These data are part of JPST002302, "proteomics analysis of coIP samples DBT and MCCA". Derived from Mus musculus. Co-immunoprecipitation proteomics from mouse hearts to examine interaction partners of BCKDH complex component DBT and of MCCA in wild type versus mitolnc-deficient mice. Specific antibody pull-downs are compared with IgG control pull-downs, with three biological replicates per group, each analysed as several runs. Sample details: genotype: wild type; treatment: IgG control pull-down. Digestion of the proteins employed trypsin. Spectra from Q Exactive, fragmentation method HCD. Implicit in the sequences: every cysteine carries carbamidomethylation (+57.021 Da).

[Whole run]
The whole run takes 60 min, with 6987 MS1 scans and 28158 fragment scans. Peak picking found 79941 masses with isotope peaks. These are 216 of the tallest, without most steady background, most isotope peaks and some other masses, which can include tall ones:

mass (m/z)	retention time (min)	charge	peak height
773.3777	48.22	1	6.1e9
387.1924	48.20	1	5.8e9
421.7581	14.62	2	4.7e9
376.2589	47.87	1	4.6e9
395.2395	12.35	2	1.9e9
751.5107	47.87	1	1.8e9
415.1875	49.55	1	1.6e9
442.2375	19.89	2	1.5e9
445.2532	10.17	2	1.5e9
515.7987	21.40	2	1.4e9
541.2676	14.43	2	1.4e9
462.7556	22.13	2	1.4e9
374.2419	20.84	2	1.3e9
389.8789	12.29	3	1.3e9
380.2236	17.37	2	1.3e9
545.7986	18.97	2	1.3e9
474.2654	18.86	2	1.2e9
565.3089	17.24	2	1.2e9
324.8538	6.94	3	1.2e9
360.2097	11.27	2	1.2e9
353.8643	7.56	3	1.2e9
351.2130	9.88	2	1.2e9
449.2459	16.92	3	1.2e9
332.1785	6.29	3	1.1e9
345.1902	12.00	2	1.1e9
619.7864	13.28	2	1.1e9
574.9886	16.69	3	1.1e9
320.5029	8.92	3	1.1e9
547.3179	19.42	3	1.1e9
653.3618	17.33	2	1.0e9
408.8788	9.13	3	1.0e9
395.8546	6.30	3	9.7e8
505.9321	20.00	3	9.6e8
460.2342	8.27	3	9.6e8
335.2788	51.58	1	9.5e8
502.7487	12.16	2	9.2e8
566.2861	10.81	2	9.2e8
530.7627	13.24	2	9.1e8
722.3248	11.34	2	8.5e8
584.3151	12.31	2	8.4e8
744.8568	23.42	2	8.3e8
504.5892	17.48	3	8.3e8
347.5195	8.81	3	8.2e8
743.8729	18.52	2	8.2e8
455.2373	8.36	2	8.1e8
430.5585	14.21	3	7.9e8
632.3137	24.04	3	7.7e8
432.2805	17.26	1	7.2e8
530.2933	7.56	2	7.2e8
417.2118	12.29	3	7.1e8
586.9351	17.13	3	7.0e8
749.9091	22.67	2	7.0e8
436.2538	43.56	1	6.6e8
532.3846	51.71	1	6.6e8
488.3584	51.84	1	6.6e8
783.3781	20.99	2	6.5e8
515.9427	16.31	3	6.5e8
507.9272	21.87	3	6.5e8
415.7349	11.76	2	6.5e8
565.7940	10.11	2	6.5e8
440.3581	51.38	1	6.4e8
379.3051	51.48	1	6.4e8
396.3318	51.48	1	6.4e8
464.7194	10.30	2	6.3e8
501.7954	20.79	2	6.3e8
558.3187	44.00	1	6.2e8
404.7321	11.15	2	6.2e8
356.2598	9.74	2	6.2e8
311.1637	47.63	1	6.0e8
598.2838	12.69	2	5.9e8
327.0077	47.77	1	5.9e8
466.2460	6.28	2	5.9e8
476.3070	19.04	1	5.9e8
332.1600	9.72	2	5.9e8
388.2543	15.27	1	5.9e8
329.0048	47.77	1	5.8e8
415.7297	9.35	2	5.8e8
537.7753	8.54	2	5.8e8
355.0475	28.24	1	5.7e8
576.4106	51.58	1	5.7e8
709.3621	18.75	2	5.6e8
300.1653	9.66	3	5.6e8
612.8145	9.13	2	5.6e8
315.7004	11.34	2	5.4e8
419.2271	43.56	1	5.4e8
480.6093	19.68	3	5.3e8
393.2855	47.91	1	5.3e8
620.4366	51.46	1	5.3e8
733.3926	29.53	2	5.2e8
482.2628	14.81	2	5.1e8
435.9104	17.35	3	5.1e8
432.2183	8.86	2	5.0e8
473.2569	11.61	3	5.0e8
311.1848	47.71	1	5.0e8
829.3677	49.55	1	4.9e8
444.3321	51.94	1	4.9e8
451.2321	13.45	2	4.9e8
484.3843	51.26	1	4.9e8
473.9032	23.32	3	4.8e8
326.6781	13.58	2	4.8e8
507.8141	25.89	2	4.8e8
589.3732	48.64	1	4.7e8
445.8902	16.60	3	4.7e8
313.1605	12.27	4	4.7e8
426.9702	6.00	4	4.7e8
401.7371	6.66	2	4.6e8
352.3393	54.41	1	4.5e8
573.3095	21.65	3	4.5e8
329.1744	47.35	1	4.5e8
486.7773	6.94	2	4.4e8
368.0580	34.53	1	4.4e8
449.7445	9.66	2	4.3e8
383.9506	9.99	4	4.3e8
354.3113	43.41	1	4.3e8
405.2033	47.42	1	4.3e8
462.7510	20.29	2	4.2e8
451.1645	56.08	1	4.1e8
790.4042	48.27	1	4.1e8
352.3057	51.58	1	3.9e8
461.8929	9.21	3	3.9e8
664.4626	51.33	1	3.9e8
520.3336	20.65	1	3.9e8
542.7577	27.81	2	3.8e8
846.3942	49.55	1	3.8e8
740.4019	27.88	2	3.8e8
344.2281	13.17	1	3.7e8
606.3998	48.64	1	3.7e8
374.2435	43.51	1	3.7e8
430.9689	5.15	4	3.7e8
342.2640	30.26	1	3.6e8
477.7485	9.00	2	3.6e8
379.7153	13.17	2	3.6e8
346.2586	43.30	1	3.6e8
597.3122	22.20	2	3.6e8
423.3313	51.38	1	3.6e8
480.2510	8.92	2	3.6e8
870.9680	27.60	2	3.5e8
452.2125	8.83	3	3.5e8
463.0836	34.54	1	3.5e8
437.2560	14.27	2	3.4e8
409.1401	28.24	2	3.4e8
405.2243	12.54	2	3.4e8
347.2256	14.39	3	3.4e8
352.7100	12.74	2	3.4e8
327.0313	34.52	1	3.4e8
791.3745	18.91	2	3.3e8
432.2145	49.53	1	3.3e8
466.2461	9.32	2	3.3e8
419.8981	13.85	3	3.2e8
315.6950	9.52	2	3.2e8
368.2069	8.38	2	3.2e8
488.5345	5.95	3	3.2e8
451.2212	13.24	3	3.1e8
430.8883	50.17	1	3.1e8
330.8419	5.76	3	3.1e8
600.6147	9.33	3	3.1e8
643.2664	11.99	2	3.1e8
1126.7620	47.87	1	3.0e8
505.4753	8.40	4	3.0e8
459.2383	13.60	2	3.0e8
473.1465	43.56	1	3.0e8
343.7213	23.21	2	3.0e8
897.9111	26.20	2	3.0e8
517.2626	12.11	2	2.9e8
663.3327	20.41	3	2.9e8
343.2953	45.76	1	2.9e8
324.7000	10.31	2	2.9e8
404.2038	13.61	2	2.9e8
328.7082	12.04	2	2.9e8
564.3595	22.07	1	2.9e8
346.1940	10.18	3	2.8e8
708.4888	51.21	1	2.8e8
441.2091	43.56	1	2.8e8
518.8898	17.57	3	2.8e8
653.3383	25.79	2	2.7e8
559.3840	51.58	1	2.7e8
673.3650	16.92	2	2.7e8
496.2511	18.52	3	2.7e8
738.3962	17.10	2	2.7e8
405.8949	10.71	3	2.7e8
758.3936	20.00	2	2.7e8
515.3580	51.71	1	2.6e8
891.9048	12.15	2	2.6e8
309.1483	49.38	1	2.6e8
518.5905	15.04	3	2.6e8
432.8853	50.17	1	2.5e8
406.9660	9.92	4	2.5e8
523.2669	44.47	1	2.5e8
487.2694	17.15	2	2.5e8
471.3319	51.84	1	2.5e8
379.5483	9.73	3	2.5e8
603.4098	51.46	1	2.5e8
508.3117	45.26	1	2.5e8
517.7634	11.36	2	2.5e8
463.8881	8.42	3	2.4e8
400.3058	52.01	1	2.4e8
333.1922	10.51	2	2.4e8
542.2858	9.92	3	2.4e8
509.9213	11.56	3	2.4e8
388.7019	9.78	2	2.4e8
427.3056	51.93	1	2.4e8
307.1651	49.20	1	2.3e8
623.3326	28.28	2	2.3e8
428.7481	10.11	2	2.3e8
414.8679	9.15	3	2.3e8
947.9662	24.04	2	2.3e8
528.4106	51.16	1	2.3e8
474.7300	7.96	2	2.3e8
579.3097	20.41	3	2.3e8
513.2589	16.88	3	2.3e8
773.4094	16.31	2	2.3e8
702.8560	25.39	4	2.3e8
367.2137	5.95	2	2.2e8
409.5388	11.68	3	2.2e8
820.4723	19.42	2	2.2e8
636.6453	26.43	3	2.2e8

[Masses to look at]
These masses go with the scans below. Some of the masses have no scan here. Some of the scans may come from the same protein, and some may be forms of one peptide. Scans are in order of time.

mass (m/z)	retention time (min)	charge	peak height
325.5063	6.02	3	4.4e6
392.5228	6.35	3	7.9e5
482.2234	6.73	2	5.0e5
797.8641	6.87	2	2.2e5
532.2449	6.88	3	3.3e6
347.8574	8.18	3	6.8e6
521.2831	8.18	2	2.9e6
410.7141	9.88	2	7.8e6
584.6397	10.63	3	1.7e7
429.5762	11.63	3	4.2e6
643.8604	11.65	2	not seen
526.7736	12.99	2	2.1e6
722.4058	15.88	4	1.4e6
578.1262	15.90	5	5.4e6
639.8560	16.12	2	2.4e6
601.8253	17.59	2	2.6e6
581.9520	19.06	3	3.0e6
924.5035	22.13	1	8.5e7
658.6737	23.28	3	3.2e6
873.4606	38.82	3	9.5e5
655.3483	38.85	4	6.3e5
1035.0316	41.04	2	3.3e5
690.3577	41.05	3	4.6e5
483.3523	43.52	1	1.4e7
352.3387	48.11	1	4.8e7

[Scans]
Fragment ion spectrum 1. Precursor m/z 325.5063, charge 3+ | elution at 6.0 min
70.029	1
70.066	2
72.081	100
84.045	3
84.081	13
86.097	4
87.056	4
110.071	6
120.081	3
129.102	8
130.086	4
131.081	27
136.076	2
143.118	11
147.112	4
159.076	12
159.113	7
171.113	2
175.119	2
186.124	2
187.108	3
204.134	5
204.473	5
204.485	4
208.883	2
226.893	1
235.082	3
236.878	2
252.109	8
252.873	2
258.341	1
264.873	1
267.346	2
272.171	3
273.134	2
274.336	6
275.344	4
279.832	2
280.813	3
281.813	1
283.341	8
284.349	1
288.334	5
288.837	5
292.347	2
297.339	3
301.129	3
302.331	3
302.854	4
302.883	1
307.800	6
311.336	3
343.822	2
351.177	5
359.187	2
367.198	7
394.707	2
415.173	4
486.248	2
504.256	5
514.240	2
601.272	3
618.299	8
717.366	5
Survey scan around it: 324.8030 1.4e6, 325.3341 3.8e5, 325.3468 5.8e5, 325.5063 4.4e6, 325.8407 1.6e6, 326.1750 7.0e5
Marked peaks: [(147.112, "y1 +K"), (204.134, "y2 +G"), (367.198, "y3 +Y"), (504.256, "y4 +H"), (618.299, "y5 +N"), (717.366, "y6 +V"), (359.187, "y6(2+)"), (394.707, "y7(2+) +A"), (187.108, "b2 +VS"), (129.102, "y1-H2O"), (130.086, "y1-NH3"), (186.124, "y2-H2O"), (486.248, "y4-H2O"), (601.272, "y5-NH3"), (159.113, "a2"), (131.081, "internal-SA-CO"), (143.118, "internal-AV-CO"), (159.076, "internal-SA"), (171.113, "internal-AV"), (252.109, "internal-NH"), (273.134, "internal-HY-CO"), (301.129, "internal-HY"), (351.177, "internal-VNH"), (415.173, "internal-NHY"), (514.240, "internal-VNHY"), (72.081, "immonium V"), (84.081, "immonium K-NH3"), (87.056, "immonium N"), (110.071, "immonium H"), (136.076, "immonium Y")]
Suggested sequence: VSAVNHYGK
Estimated confidence: near certain
From: Titin (Ttn, A2ASS6)

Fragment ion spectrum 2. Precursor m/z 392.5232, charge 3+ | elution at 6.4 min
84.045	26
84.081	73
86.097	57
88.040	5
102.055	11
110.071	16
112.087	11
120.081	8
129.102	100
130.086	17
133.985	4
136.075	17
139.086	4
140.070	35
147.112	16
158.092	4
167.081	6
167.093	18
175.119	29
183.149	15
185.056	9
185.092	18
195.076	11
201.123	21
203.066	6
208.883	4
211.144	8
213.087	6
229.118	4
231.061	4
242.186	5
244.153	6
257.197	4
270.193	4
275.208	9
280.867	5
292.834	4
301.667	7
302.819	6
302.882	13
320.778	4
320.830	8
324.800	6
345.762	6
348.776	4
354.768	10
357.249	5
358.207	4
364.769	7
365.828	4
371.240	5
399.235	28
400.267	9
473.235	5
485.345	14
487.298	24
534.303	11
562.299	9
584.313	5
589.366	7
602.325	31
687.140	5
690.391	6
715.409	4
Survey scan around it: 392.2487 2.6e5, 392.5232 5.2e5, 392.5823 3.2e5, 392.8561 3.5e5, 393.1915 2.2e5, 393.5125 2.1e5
Marked peaks: [(175.119, "y1 +R"), (400.267, "y3 +PK"), (487.298, "y4 +S"), (244.153, "y4(2+)"), (602.325, "y5 +D"), (301.667, "y5(2+)"), (715.409, "y6 +I"), (358.207, "y6(2+)"), (473.235, "y8(2+) +DD"), (158.092, "y1-NH3"), (584.313, "y5-H2O"), (213.087, "b2-H2O"), (102.055, "a1"), (84.045, "immonium E-H2O"), (84.081, "immonium K-NH3"), (86.097, "immonium L/I"), (88.040, "immonium D"), (112.087, "immonium R-NH3")]
Suggested sequence: ETDDIDSPKR
Estimated confidence: near certain
From: LIM and calponin homology domains-containing protein 1 (Limch1, Q3UH68)
Probable second peptide in the scan: RLEYKPIKK (3+, m/z 392.25): y1 147.112, b2 270.193, y2 275.208, b3 399.235, y4 485.345, b4 562.299, b5 690.391

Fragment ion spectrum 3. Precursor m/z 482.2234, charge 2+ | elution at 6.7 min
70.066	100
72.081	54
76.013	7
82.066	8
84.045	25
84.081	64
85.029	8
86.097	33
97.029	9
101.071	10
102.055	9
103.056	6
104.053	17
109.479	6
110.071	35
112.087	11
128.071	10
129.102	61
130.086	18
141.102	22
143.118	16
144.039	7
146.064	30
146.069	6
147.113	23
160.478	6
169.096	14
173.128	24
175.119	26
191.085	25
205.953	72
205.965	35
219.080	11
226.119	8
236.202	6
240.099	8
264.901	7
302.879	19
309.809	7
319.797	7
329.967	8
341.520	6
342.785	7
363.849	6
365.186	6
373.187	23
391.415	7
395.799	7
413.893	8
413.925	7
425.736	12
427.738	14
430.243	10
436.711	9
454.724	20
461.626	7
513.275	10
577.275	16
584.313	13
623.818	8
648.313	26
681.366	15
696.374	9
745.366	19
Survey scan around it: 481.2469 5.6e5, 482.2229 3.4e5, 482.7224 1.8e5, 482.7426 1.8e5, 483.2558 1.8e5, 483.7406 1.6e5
Marked peaks: [(175.119, "y1 +R"), (430.243, "y4 +SPA"), (577.275, "y5 +M[Oxidation]"), (648.313, "y6 +A"), (745.366, "y7 +P"), (373.187, "y7(2+)"), (219.080, "b2 +MS"), (513.275, "y5-CH4SO"), (584.313, "y6-CH4SO"), (681.366, "y7-CH4SO"), (191.085, "a2"), (70.066, "immonium P"), (104.053, "immonium M"), (112.087, "immonium R-NH3")]
Suggested sequence: MSPAM[Oxidation]SPAR
Estimated confidence: near certain
From: Titin (Ttn, A2ASS6)

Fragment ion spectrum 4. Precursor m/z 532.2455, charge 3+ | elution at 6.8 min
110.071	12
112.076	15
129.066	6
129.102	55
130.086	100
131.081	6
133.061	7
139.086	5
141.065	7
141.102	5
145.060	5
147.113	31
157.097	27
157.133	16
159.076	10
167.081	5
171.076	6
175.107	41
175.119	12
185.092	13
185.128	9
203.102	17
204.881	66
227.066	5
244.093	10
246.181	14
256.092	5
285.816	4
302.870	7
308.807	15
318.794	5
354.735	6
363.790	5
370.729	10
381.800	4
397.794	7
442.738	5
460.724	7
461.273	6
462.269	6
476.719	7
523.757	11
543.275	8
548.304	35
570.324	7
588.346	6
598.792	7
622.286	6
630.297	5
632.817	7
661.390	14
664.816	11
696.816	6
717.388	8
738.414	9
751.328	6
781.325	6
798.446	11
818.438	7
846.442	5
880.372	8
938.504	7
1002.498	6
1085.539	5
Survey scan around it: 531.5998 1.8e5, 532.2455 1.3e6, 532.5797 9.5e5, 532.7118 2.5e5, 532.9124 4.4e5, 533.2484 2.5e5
Marked peaks: [(147.113, "y1 +K"), (246.181, "y2 +V"), (461.273, "y4 +SQ"), (548.304, "y5 +S"), (661.390, "y6 +I"), (798.446, "y7 +H"), (1002.498, "y9 +GM[Oxidation]"), (696.816, "y12(2+) +DQM[Oxidation]"), (203.102, "b2 +TT"), (129.102, "y1-H2O"), (130.086, "y1-NH3"), (938.504, "y9-CH4SO"), (1085.539, "y10-CH4SO"), (630.297, "y11-H2O(2+)"), (664.816, "y12-CH4SO(2+)"), (185.092, "b2-H2O"), (175.107, "a2"), (110.071, "immonium H")]
Suggested sequence: TTDQM[Oxidation]GM[Oxidation]HISSQVK
Estimated confidence: near certain
From: Titin (Ttn, A2ASS6)

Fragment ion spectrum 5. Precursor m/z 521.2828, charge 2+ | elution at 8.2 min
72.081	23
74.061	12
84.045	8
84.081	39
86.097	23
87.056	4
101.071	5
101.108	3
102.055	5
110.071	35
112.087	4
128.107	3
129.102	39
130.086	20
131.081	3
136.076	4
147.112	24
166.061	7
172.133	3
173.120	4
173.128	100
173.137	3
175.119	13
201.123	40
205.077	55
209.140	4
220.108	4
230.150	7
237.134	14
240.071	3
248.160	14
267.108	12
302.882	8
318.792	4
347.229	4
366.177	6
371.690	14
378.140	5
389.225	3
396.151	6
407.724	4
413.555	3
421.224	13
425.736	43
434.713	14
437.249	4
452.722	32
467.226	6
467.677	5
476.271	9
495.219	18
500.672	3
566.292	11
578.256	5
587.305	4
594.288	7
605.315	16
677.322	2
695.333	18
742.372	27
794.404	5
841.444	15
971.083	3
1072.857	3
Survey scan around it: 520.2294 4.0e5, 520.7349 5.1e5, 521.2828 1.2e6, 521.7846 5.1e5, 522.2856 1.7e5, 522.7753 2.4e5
Marked peaks: [(147.112, "y1 +K"), (248.160, "y2 +T"), (347.229, "y3 +V"), (476.271, "y4 +E"), (605.315, "y5 +E"), (742.372, "y6 +H"), (371.690, "y6(2+)"), (841.444, "y7 +V"), (421.224, "y7(2+)"), (201.123, "b2 +SI"), (437.249, "b4 +VH"), (566.292, "b5 +E"), (695.333, "b6 +E"), (794.404, "b7 +V"), (129.102, "y1-H2O"), (130.086, "y1-NH3"), (230.150, "y2-H2O"), (587.305, "y5-H2O"), (677.322, "b6-H2O"), (173.128, "a2"), (209.140, "internal-VH-CO"), (237.134, "internal-VH"), (267.108, "internal-HE"), (366.177, "internal-VHE"), (378.140, "internal-HEE-H2O"), (396.151, "internal-HEE"), (495.219, "internal-VHEE"), (72.081, "immonium V"), (74.061, "immonium T"), (84.045, "immonium E-H2O"), (84.081, "immonium K-NH3"), (86.097, "immonium L/I"), (101.108, "immonium K"), (102.055, "immonium E"), (110.071, "immonium H")]
Suggested sequence: SIVHEEVTK
Estimated confidence: near certain
From: Titin (Ttn, A2ASS6)

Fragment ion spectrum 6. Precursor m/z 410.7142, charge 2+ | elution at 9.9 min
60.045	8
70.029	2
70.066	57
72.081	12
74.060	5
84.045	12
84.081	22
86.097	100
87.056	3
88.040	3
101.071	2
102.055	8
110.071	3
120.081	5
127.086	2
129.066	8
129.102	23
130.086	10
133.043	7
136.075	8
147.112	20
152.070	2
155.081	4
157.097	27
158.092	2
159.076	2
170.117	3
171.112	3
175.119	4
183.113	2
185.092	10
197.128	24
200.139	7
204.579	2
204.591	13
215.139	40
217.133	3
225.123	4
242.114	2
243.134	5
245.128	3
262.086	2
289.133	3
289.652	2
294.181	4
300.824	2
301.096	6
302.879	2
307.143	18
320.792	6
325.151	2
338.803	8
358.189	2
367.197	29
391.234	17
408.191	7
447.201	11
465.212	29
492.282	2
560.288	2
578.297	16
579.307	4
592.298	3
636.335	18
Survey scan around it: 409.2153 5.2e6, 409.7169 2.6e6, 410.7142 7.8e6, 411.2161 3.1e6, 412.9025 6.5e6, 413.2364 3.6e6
Marked peaks: [(147.112, "y1 +K"), (294.181, "y2 +F"), (391.234, "y3 +P"), (492.282, "y4 +T"), (636.335, "y6 +GS"), (367.197, "y7(2+) +P"), (185.092, "b2 +SP"), (242.114, "b3 +G"), (129.102, "y1-H2O"), (130.086, "y1-NH3"), (358.189, "y7-H2O(2+)"), (60.045, "a1"), (157.097, "a2"), (70.066, "immonium P"), (74.060, "immonium T"), (84.081, "immonium K-NH3"), (120.081, "immonium F")]
Suggested sequence: SPGSTPFK
Estimated confidence: near certain
From: LIM and calponin homology domains-containing protein 1 (Limch1, Q3UH68)

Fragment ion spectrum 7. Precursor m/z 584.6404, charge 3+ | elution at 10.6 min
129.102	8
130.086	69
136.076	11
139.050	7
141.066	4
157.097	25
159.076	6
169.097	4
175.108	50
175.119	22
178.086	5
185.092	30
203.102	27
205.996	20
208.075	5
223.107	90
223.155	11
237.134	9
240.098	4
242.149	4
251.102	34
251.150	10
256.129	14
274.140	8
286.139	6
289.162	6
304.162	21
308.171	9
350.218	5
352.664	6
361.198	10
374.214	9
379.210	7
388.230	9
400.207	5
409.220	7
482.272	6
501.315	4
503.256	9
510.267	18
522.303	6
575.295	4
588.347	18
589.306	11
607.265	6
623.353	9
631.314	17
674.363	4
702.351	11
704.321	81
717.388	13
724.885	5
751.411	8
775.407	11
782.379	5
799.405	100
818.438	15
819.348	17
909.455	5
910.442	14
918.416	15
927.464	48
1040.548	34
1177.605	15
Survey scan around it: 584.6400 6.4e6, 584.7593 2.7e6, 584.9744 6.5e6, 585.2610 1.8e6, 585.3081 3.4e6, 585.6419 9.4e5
Marked peaks: [(175.119, "y1 +R"), (374.214, "y3 +QA"), (503.256, "y4 +E"), (631.314, "y5 +Q"), (702.351, "y6 +A"), (799.405, "y7 +P"), (400.207, "y7(2+)"), (927.464, "y8 +Q"), (1040.548, "y9 +I"), (1177.605, "y10 +H"), (589.306, "y10(2+)"), (674.363, "y12(2+) +AV"), (724.885, "y13(2+) +T"), (775.407, "y14(2+) +T"), (203.102, "b2 +TT"), (782.379, "y7-NH3"), (909.455, "y8-H2O"), (910.442, "y8-NH3"), (185.092, "b2-H2O"), (286.139, "b3-H2O"), (175.108, "a2"), (169.097, "internal-PA"), (223.155, "internal-HI-CO"), (237.134, "internal-VH"), (242.149, "internal-IQ"), (251.150, "internal-HI"), (256.129, "internal-TTA-H2O"), (274.140, "internal-TTA"), (308.171, "internal-AVH"), (350.218, "internal-VHI"), (379.210, "internal-HIQ"), (409.220, "internal-TAVH")]
Suggested sequence: TTTTAVHIQPAQEQAR
Estimated confidence: near certain
From: Titin (Ttn, A2ASS6)

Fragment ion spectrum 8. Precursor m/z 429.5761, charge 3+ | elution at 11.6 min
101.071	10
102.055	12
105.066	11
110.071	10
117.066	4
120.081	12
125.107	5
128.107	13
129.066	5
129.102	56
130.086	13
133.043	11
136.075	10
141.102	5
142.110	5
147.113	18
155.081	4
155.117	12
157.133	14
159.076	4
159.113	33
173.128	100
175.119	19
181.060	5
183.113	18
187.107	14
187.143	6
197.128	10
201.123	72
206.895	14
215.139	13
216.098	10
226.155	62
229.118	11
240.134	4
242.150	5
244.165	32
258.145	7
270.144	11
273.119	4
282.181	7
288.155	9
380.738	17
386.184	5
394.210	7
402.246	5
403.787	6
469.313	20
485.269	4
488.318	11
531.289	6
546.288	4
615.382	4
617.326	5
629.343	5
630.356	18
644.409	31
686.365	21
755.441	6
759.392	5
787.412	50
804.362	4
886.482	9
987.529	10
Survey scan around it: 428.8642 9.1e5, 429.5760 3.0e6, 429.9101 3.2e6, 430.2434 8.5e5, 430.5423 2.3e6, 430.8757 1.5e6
Marked peaks: [(147.113, "y1 +K"), (244.165, "y2 +P"), (469.313, "y4 +PK"), (629.343, "y5 +C"), (686.365, "y6 +G"), (787.412, "y7 +T"), (394.210, "y7(2+)"), (886.482, "y8 +V"), (987.529, "y9 +T"), (201.123, "b2 +LS"), (129.102, "y1-H2O"), (130.086, "y1-NH3"), (226.155, "y2-H2O"), (183.113, "b2-H2O"), (282.181, "b3-H2O"), (173.128, "a2"), (159.076, "internal-TG"), (159.113, "internal-SV-CO"), (187.107, "internal-SV"), (240.134, "internal-VTG-H2O"), (258.145, "internal-VTG"), (270.144, "internal-SVT-H2O"), (288.155, "internal-SVT"), (386.184, "internal-CPK"), (133.043, "immonium C(cam)")]
Suggested sequence: LSVTVTGCPKPK
Estimated confidence: near certain
From: Titin (Ttn, A2ASS6)

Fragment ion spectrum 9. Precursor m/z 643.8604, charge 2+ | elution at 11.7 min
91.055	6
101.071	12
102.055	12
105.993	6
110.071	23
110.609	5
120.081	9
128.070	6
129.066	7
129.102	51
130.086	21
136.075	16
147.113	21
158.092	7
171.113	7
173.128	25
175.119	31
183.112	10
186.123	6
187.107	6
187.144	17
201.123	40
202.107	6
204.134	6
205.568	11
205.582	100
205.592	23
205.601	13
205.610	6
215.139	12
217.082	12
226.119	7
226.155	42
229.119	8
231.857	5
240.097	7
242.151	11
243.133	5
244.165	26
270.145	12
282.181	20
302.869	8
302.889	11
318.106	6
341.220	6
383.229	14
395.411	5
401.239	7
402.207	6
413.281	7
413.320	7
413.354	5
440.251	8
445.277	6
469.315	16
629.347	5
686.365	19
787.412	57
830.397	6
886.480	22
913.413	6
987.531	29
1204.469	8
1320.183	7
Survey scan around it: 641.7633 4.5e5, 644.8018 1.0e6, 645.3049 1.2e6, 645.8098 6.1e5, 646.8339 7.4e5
The same neutral mass as scan 8, in a different charge state and at about the same time. The peaks in common include that scan's y1, y2, y4, y5, y6, y7, y8 and y9.
Marked peaks: [(147.113, "y1 +K"), (244.165, "y2 +P"), (469.315, "y4 +PK"), (629.347, "y5 +C"), (686.365, "y6 +G"), (787.412, "y7 +T"), (886.480, "y8 +V"), (987.531, "y9 +T"), (201.123, "b2 +LS"), (401.239, "b4 +VT"), (129.102, "y1-H2O"), (130.086, "y1-NH3"), (226.155, "y2-H2O"), (183.112, "b2-H2O"), (282.181, "b3-H2O"), (383.229, "b4-H2O"), (173.128, "a2")]
Suggested sequence: LSVTVTGCPKPK
Estimated confidence: near certain
From: Titin (Ttn, A2ASS6)

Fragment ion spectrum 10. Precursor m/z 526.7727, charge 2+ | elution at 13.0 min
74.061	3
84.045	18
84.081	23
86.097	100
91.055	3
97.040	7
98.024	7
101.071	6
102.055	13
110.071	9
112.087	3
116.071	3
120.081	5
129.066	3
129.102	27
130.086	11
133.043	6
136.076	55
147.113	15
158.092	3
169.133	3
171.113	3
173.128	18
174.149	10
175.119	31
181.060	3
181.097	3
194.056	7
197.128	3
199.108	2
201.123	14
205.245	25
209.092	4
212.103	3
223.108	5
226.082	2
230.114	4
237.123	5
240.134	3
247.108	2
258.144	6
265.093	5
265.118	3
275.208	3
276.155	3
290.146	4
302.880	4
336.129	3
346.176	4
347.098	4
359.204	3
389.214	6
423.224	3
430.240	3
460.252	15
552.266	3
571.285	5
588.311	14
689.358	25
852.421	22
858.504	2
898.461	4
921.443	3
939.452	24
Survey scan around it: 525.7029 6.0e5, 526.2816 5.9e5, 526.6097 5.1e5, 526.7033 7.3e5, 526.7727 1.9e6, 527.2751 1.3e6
Marked peaks: [(175.119, "y1 +R"), (290.146, "y2 +D"), (389.214, "y3 +V"), (460.252, "y4 +A"), (588.311, "y5 +Q"), (689.358, "y6 +T"), (852.421, "y7 +Y"), (939.452, "y8 +S"), (201.123, "b2 +IS"), (158.092, "y1-NH3"), (571.285, "y5-NH3"), (921.443, "y8-H2O"), (346.176, "b3-H2O"), (173.128, "a2"), (171.113, "internal-AV"), (212.103, "internal-TQ-H2O"), (230.114, "internal-TQ"), (237.123, "internal-YT-CO"), (247.108, "internal-YT-H2O"), (265.118, "internal-YT"), (74.061, "immonium T"), (84.045, "immonium Q-NH3"), (86.097, "immonium L/I"), (101.071, "immonium Q"), (112.087, "immonium R-NH3"), (136.076, "immonium Y")]
Suggested sequence: ISYTQAVDR
Estimated confidence: near certain
From: Nebulin-related-anchoring protein (Nrap, Q80XB4)

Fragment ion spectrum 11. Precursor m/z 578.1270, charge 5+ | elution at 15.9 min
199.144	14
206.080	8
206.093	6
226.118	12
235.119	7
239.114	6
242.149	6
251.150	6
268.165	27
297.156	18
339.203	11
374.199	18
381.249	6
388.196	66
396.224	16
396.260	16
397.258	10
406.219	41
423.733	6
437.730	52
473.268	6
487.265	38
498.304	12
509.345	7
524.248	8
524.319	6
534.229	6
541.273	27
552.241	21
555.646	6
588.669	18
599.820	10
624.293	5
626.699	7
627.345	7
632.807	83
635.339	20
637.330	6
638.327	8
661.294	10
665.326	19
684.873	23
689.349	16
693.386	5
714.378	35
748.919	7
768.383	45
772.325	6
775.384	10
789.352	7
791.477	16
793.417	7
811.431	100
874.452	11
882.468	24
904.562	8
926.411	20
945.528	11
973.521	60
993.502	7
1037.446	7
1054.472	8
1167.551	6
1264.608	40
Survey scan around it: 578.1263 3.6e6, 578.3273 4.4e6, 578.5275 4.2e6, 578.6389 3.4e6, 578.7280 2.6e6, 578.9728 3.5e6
Marked peaks: [(397.258, "y3 +HIK"), (498.304, "y4 +T"), (627.345, "y5 +E"), (714.378, "y6 +S"), (811.431, "y7 +P"), (406.219, "y7(2+)"), (882.468, "y8 +A"), (541.273, "b5"), (638.327, "b6 +P"), (775.384, "b7 +H"), (388.196, "b7(2+)"), (874.452, "b8 +V"), (437.730, "b8(2+)"), (973.521, "b9 +V"), (487.265, "b9(2+)"), (599.820, "b11(2+) +PQ"), (635.339, "b12(2+) +A"), (684.873, "b13(2+) +V"), (748.919, "b14(2+) +K"), (555.646, "b16(3+) +PA"), (588.669, "b17(3+) +V"), (793.417, "y7-H2O"), (993.502, "y9-NH3"), (524.248, "b5-NH3"), (945.528, "a9"), (199.144, "internal-VV"), (226.118, "internal-PQ"), (235.119, "internal-PH"), (239.114, "internal-TH"), (242.149, "internal-IQ"), (251.150, "internal-HI"), (268.165, "internal-PAV"), (297.156, "internal-PQA"), (381.249, "internal-PAVI"), (396.224, "internal-VPQA"), (396.260, "internal-AVKP"), (524.319, "internal-PQAVK"), (552.241, "internal-PSETH"), (665.326, "internal-PSETHI")]
Suggested sequence: RPASEPHVVPQAVKPAVIQAPSETHIK
Estimated confidence: near certain
From: Titin (Ttn, A2ASS6)

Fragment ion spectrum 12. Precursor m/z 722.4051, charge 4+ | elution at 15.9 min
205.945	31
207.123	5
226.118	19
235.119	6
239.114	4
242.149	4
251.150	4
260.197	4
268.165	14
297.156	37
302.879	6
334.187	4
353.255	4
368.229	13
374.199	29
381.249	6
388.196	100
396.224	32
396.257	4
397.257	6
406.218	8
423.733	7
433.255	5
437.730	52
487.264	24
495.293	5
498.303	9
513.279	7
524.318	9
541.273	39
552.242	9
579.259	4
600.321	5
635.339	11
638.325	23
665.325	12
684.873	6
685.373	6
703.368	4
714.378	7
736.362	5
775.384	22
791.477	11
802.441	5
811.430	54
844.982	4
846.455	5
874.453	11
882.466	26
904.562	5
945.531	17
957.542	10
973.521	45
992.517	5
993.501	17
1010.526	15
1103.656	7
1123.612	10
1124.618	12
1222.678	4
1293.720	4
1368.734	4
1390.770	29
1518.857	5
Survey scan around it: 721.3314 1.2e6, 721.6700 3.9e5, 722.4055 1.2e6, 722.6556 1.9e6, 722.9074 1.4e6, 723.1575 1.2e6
Same neutral mass as scan 11, in a different charge state and at about the same time. The peaks in common include that scan's b12(2+), b13(2+), y3, y4, y6, y7, y7(2+) and y8.
Marked peaks: [(260.197, "y2 +IK"), (397.257, "y3 +H"), (498.303, "y4 +T"), (714.378, "y6 +SE"), (811.430, "y7 +P"), (406.218, "y7(2+)"), (882.466, "y8 +A"), (1010.526, "y9 +Q"), (1123.612, "y10 +I"), (1222.678, "y11 +V"), (1293.720, "y12 +A"), (1390.770, "y13 +P"), (1518.857, "y14 +K"), (844.982, "y16(2+) +AV"), (957.542, "y18(2+) +PQ"), (541.273, "b5"), (638.325, "b6 +P"), (775.384, "b7 +H"), (388.196, "b7(2+)"), (874.453, "b8 +V"), (437.730, "b8(2+)"), (973.521, "b9 +V"), (487.264, "b9(2+)"), (635.339, "b12(2+) +PQA"), (1368.734, "b13 +V"), (684.873, "b13(2+)"), (992.517, "y9-H2O"), (993.501, "y9-NH3"), (513.279, "a5"), (846.455, "a8"), (945.531, "a9"), (207.123, "internal-PH-CO"), (226.118, "internal-PQ"), (235.119, "internal-PH"), (239.114, "internal-TH"), (242.149, "internal-IQ"), (251.150, "internal-HI"), (268.165, "internal-PAV"), (297.156, "internal-PQA"), (334.187, "internal-PHV"), (381.249, "internal-PAVI"), (396.224, "internal-VPQA"), (433.255, "internal-PHVV"), (524.318, "internal-PQAVK"), (552.242, "internal-PSETH"), (665.325, "internal-PSETHI"), (685.373, "b13(2+) 13C"), (1124.618, "y10 13C")]
Suggested sequence: RPASEPHVVPQAVKPAVIQAPSETHIK
Estimated confidence: near certain
From: Titin (Ttn, A2ASS6)

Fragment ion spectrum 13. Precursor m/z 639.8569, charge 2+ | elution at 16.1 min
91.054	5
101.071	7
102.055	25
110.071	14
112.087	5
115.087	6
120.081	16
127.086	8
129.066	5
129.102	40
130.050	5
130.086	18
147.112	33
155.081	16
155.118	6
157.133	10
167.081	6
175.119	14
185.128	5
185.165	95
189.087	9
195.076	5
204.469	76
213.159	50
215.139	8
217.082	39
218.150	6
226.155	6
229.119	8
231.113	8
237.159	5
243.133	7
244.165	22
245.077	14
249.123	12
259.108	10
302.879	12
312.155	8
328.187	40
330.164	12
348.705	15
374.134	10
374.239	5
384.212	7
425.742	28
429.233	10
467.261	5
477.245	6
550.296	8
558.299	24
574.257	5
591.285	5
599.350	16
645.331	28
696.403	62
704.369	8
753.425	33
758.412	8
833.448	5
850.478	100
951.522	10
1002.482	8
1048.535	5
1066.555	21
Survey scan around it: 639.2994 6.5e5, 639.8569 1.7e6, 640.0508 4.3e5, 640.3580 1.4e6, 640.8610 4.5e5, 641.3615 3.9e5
Marked peaks: [(147.112, "y1 +K"), (374.239, "y3 +NL"), (599.350, "y5 +PQ"), (696.403, "y6 +P"), (348.705, "y6(2+)"), (753.425, "y7 +G"), (850.478, "y8 +P"), (425.742, "y8(2+)"), (951.522, "y9 +T"), (1066.555, "y10 +D"), (213.159, "b2 +VL"), (328.187, "b3 +D"), (429.233, "b4 +T"), (129.102, "y1-H2O"), (130.086, "y1-NH3"), (833.448, "y8-NH3"), (467.261, "y9-H2O(2+)"), (1048.535, "y10-H2O"), (1002.482, "b10-NH3"), (185.165, "a2"), (127.086, "internal-PG-CO"), (155.081, "internal-PG"), (189.087, "internal-DT-CO"), (217.082, "internal-DT"), (229.119, "internal-LD"), (312.155, "internal-LDT-H2O"), (330.164, "internal-LDT"), (477.245, "internal-PGPPQ"), (550.296, "internal-PPQNL"), (591.285, "internal-PGPPQN"), (101.071, "immonium Q")]
Suggested sequence: VLDTPGPPQNLK
Estimated confidence: near certain
From: Titin (Ttn, A2ASS6)

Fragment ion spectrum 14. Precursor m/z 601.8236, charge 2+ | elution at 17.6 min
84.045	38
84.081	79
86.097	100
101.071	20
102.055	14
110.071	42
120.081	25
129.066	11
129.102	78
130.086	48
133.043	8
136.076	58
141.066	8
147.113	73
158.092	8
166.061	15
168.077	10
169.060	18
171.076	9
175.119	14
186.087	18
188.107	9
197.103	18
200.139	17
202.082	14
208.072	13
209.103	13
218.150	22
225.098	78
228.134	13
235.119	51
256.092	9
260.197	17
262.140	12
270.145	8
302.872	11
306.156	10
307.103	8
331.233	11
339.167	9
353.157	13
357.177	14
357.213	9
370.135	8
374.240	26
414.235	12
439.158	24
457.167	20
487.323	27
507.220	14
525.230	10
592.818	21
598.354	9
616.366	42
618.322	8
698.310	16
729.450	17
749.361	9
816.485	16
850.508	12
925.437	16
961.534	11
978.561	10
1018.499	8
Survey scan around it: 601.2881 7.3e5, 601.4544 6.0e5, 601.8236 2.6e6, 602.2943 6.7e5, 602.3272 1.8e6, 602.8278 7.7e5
Marked peaks: [(147.113, "y1 +K"), (260.197, "y2 +I"), (374.240, "y3 +N"), (487.323, "y4 +I"), (616.366, "y5 +E"), (729.450, "y6 +I"), (816.485, "y7 +S"), (186.087, "b2 +QG"), (129.102, "y1-H2O"), (130.086, "y1-NH3"), (357.213, "y3-NH3"), (598.354, "y5-H2O"), (168.077, "b2-H2O"), (169.060, "b2-NH3"), (256.092, "b3-NH3"), (370.135, "b4-NH3"), (457.167, "b5-NH3"), (698.310, "b7-H2O"), (925.437, "b9-H2O"), (101.071, "a1"), (158.092, "a2"), (592.818, "precursor-H2O(2+)"), (339.167, "internal-EIN-H2O"), (357.177, "internal-EIN"), (84.045, "immonium E-H2O"), (84.081, "immonium K-NH3"), (86.097, "immonium L/I"), (102.055, "immonium E")]
Suggested sequence: QGSNSIEINIK
Estimated confidence: near certain
From: LIM and calponin homology domains-containing protein 1 (Limch1, Q3UH68)

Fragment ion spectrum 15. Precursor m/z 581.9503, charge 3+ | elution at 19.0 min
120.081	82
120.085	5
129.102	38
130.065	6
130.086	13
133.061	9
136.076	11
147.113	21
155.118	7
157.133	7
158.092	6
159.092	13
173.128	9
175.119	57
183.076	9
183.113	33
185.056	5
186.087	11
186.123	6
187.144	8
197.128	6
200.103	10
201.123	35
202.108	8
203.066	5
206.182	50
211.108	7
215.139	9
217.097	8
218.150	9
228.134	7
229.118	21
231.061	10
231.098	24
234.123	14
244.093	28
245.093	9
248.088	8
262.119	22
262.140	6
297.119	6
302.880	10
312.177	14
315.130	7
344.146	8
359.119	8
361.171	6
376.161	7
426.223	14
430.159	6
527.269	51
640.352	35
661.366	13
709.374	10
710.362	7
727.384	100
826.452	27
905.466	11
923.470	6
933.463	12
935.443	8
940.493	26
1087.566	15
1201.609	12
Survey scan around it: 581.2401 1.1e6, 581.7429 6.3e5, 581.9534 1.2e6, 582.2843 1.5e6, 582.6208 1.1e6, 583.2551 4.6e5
Marked peaks: [(175.119, "y1 +R"), (312.177, "y2 +H"), (426.223, "y3 +N"), (527.269, "y4 +T"), (640.352, "y5 +L"), (727.384, "y6 +S"), (826.452, "y7 +V"), (940.493, "y8 +N"), (1087.566, "y9 +F"), (1201.609, "y10 +N"), (229.118, "b2 +LD"), (344.146, "b3 +D"), (158.092, "y1-NH3"), (709.374, "y6-H2O"), (710.362, "y6-NH3"), (923.470, "y8-NH3"), (211.108, "b2-H2O"), (201.123, "a2"), (186.087, "internal-AN"), (187.144, "internal-LT-CO"), (197.128, "internal-LT-H2O"), (200.103, "internal-QA"), (203.066, "internal-DD-CO"), (215.139, "internal-LT"), (231.061, "internal-DD"), (234.123, "internal-NF-CO"), (244.093, "internal-DQ"), (262.119, "internal-NF"), (315.130, "internal-DQA"), (359.119, "internal-DDQ"), (376.161, "internal-NFN"), (430.159, "internal-DDQA"), (120.081, "immonium F")]
Suggested sequence: LDDQANFNVSLTNHR
Estimated confidence: near certain
From: Titin (Ttn, A2ASS6)

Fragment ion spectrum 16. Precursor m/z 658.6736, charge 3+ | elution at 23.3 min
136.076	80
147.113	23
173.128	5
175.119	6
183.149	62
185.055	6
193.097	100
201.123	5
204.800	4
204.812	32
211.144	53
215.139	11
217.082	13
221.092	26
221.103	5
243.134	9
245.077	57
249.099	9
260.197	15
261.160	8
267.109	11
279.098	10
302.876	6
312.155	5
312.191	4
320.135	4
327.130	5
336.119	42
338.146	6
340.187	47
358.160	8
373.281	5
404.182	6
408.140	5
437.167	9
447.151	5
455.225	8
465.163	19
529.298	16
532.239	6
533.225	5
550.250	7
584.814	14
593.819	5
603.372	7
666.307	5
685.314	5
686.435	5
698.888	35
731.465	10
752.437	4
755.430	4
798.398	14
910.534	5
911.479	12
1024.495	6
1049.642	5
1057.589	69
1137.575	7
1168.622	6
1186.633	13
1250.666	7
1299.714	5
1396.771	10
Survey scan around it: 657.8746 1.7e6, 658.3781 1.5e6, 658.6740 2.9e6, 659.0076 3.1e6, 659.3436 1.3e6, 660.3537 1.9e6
Marked peaks: [(147.113, "y1 +K"), (260.197, "y2 +L"), (373.281, "y3 +I"), (603.372, "y5 +TE"), (731.465, "y6 +K"), (1057.589, "y9 +PND"), (529.298, "y9(2+)"), (1186.633, "y10 +E"), (593.819, "y10(2+)"), (1299.714, "y11 +L"), (1396.771, "y12 +P"), (698.888, "y12(2+)"), (755.430, "y13(2+) +I"), (221.092, "b2 +GY"), (336.119, "b3 +D"), (465.163, "b4 +E"), (1168.622, "y10-H2O"), (584.814, "y10-H2O(2+)"), (447.151, "b4-H2O"), (193.097, "a2"), (437.167, "a4"), (183.149, "internal-IP-CO"), (211.144, "internal-IP"), (215.139, "internal-EI-CO"), (217.082, "internal-DE-CO"), (243.134, "internal-EI"), (245.077, "internal-DE"), (279.098, "internal-YD"), (327.130, "internal-PND"), (340.187, "internal-EIP"), (358.160, "internal-DEI"), (408.140, "internal-YDE"), (455.225, "internal-PNDK"), (666.307, "internal-PLEPND"), (685.314, "internal-PNDKTE"), (136.076, "immonium Y")]
Suggested sequence: GYDEIPLEPNDKTEILK
Estimated confidence: near certain
From: Titin (Ttn, A2ASS6)

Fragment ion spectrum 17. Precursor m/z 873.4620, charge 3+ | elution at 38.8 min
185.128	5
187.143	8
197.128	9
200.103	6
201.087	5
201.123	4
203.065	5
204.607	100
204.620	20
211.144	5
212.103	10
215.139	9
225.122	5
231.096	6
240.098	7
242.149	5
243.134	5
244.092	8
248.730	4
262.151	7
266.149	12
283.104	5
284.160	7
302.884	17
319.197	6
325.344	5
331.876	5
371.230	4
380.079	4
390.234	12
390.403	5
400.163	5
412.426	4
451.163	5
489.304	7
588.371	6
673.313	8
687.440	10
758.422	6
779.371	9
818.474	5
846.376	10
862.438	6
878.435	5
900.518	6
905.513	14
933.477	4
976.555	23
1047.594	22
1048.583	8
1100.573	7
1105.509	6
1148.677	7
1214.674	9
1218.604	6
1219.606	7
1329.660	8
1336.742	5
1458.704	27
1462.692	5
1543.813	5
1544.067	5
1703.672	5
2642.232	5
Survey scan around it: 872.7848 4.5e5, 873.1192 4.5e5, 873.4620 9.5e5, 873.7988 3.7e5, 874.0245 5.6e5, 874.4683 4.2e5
Marked peaks: [(319.197, "y3 +TAK"), (390.234, "y4 +A"), (489.304, "y5 +V"), (588.371, "y6 +V"), (687.440, "y7 +V"), (818.474, "y8 +M"), (905.513, "y9 +S"), (976.555, "y10 +A"), (1047.594, "y11 +A"), (215.139, "b2 +IT"), (1329.660, "b11"), (1458.704, "b12 +E"), (201.123, "y2-NH3"), (197.128, "b2-H2O"), (187.143, "a2"), (371.230, "internal-VVAT")]
Suggested sequence: ITQETIRQETEEIAASMVVVATAK
Estimated confidence: near certain
From: Titin (Ttn, A2ASS6)

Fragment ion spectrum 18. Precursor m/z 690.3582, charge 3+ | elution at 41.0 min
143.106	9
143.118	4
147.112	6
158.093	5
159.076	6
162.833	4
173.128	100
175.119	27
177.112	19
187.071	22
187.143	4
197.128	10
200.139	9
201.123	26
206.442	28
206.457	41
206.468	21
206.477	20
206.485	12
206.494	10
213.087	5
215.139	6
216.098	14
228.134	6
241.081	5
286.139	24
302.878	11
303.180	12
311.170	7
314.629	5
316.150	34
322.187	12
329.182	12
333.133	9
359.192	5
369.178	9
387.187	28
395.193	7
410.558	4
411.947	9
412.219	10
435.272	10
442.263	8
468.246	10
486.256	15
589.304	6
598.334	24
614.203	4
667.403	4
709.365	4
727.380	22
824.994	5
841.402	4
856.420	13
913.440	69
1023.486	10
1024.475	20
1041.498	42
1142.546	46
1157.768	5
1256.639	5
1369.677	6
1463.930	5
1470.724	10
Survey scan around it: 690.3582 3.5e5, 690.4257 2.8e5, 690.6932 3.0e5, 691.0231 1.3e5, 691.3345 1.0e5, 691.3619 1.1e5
Marked peaks: [(175.119, "y1 +R"), (322.187, "y2 +F"), (435.272, "y3 +L"), (598.334, "y4 +Y"), (727.380, "y5 +E"), (856.420, "y6 +E"), (913.440, "y7 +G"), (1041.498, "y8 +Q"), (1142.546, "y9 +T"), (1369.677, "y11 +NL"), (1470.724, "y12 +T"), (201.123, "b2 +SL"), (316.150, "b3 +D"), (387.187, "b4 +A"), (486.256, "b5 +V"), (158.093, "y1-NH3"), (709.365, "y5-H2O"), (1023.486, "y8-H2O"), (1024.475, "y8-NH3"), (369.178, "b4-H2O"), (468.246, "b5-H2O"), (173.128, "a2"), (359.192, "a4"), (159.076, "internal-DA-CO"), (187.071, "internal-DA"), (187.143, "internal-IT-CO"), (197.128, "internal-IT-H2O"), (200.139, "internal-NL-CO"), (215.139, "internal-IT"), (216.098, "internal-TN"), (228.134, "internal-NL"), (286.139, "internal-DAV"), (311.170, "internal-ITN-H2O"), (329.182, "internal-ITN"), (442.263, "internal-ITNL")]
Suggested sequence: SLDAVITNLTQGEEYLFR
Estimated confidence: near certain
From: Titin (Ttn, A2ASS6)

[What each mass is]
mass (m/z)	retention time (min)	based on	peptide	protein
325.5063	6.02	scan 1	VSAVNHYGK	Ttn
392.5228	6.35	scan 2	ETDDIDSPKR	Limch1
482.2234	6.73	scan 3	MSPAM[Oxidation]SPAR	Ttn
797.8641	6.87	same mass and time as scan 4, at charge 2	TTDQM[Oxidation]GM[Oxidation]HISSQVK	Ttn
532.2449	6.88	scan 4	TTDQM[Oxidation]GM[Oxidation]HISSQVK	Ttn
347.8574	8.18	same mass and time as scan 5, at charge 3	SIVHEEVTK	Ttn
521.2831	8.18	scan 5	SIVHEEVTK	Ttn
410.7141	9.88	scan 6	SPGSTPFK	Limch1
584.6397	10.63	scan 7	TTTTAVHIQPAQEQAR	Ttn
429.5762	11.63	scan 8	LSVTVTGCPKPK	Ttn
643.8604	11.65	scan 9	LSVTVTGCPKPK	Ttn
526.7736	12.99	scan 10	ISYTQAVDR	Nrap
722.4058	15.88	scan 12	RPASEPHVVPQAVKPAVIQAPSETHIK	Ttn
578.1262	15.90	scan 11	RPASEPHVVPQAVKPAVIQAPSETHIK	Ttn
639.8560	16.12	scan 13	VLDTPGPPQNLK	Ttn
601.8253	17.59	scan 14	QGSNSIEINIK	Limch1
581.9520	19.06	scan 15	LDDQANFNVSLTNHR	Ttn
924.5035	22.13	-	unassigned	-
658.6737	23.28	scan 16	GYDEIPLEPNDKTEILK	Ttn
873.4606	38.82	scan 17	ITQETIRQETEEIAASMVVVATAK	Ttn
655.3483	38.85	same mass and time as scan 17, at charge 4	ITQETIRQETEEIAASMVVVATAK	Ttn
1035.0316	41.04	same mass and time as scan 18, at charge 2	SLDAVITNLTQGEEYLFR	Ttn
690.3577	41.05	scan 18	SLDAVITNLTQGEEYLFR	Ttn
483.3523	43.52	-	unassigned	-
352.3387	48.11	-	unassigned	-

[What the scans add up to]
- Scans 1, 3, 4, 5, 7, 8, 9, 11, 12, 13, 15, 16, 17 and 18: 12 peptides of Titin (Ttn, A2ASS6). These scans cover residues 452-467, 551-574, 753-793, 1419-1427, 3528-3539, 13130-13146, 14492-14506, 22335-22343, 23737-23748, 24974-24991 and 34808-34816 of its 35213 residues.
- Scans 2, 6 and 14: 3 peptides of LIM and calponin homology domains-containing protein 1 (Limch1, Q3UH68). These scans cover residues 163-172, 609-619 and 757-764 of its 1057 residues.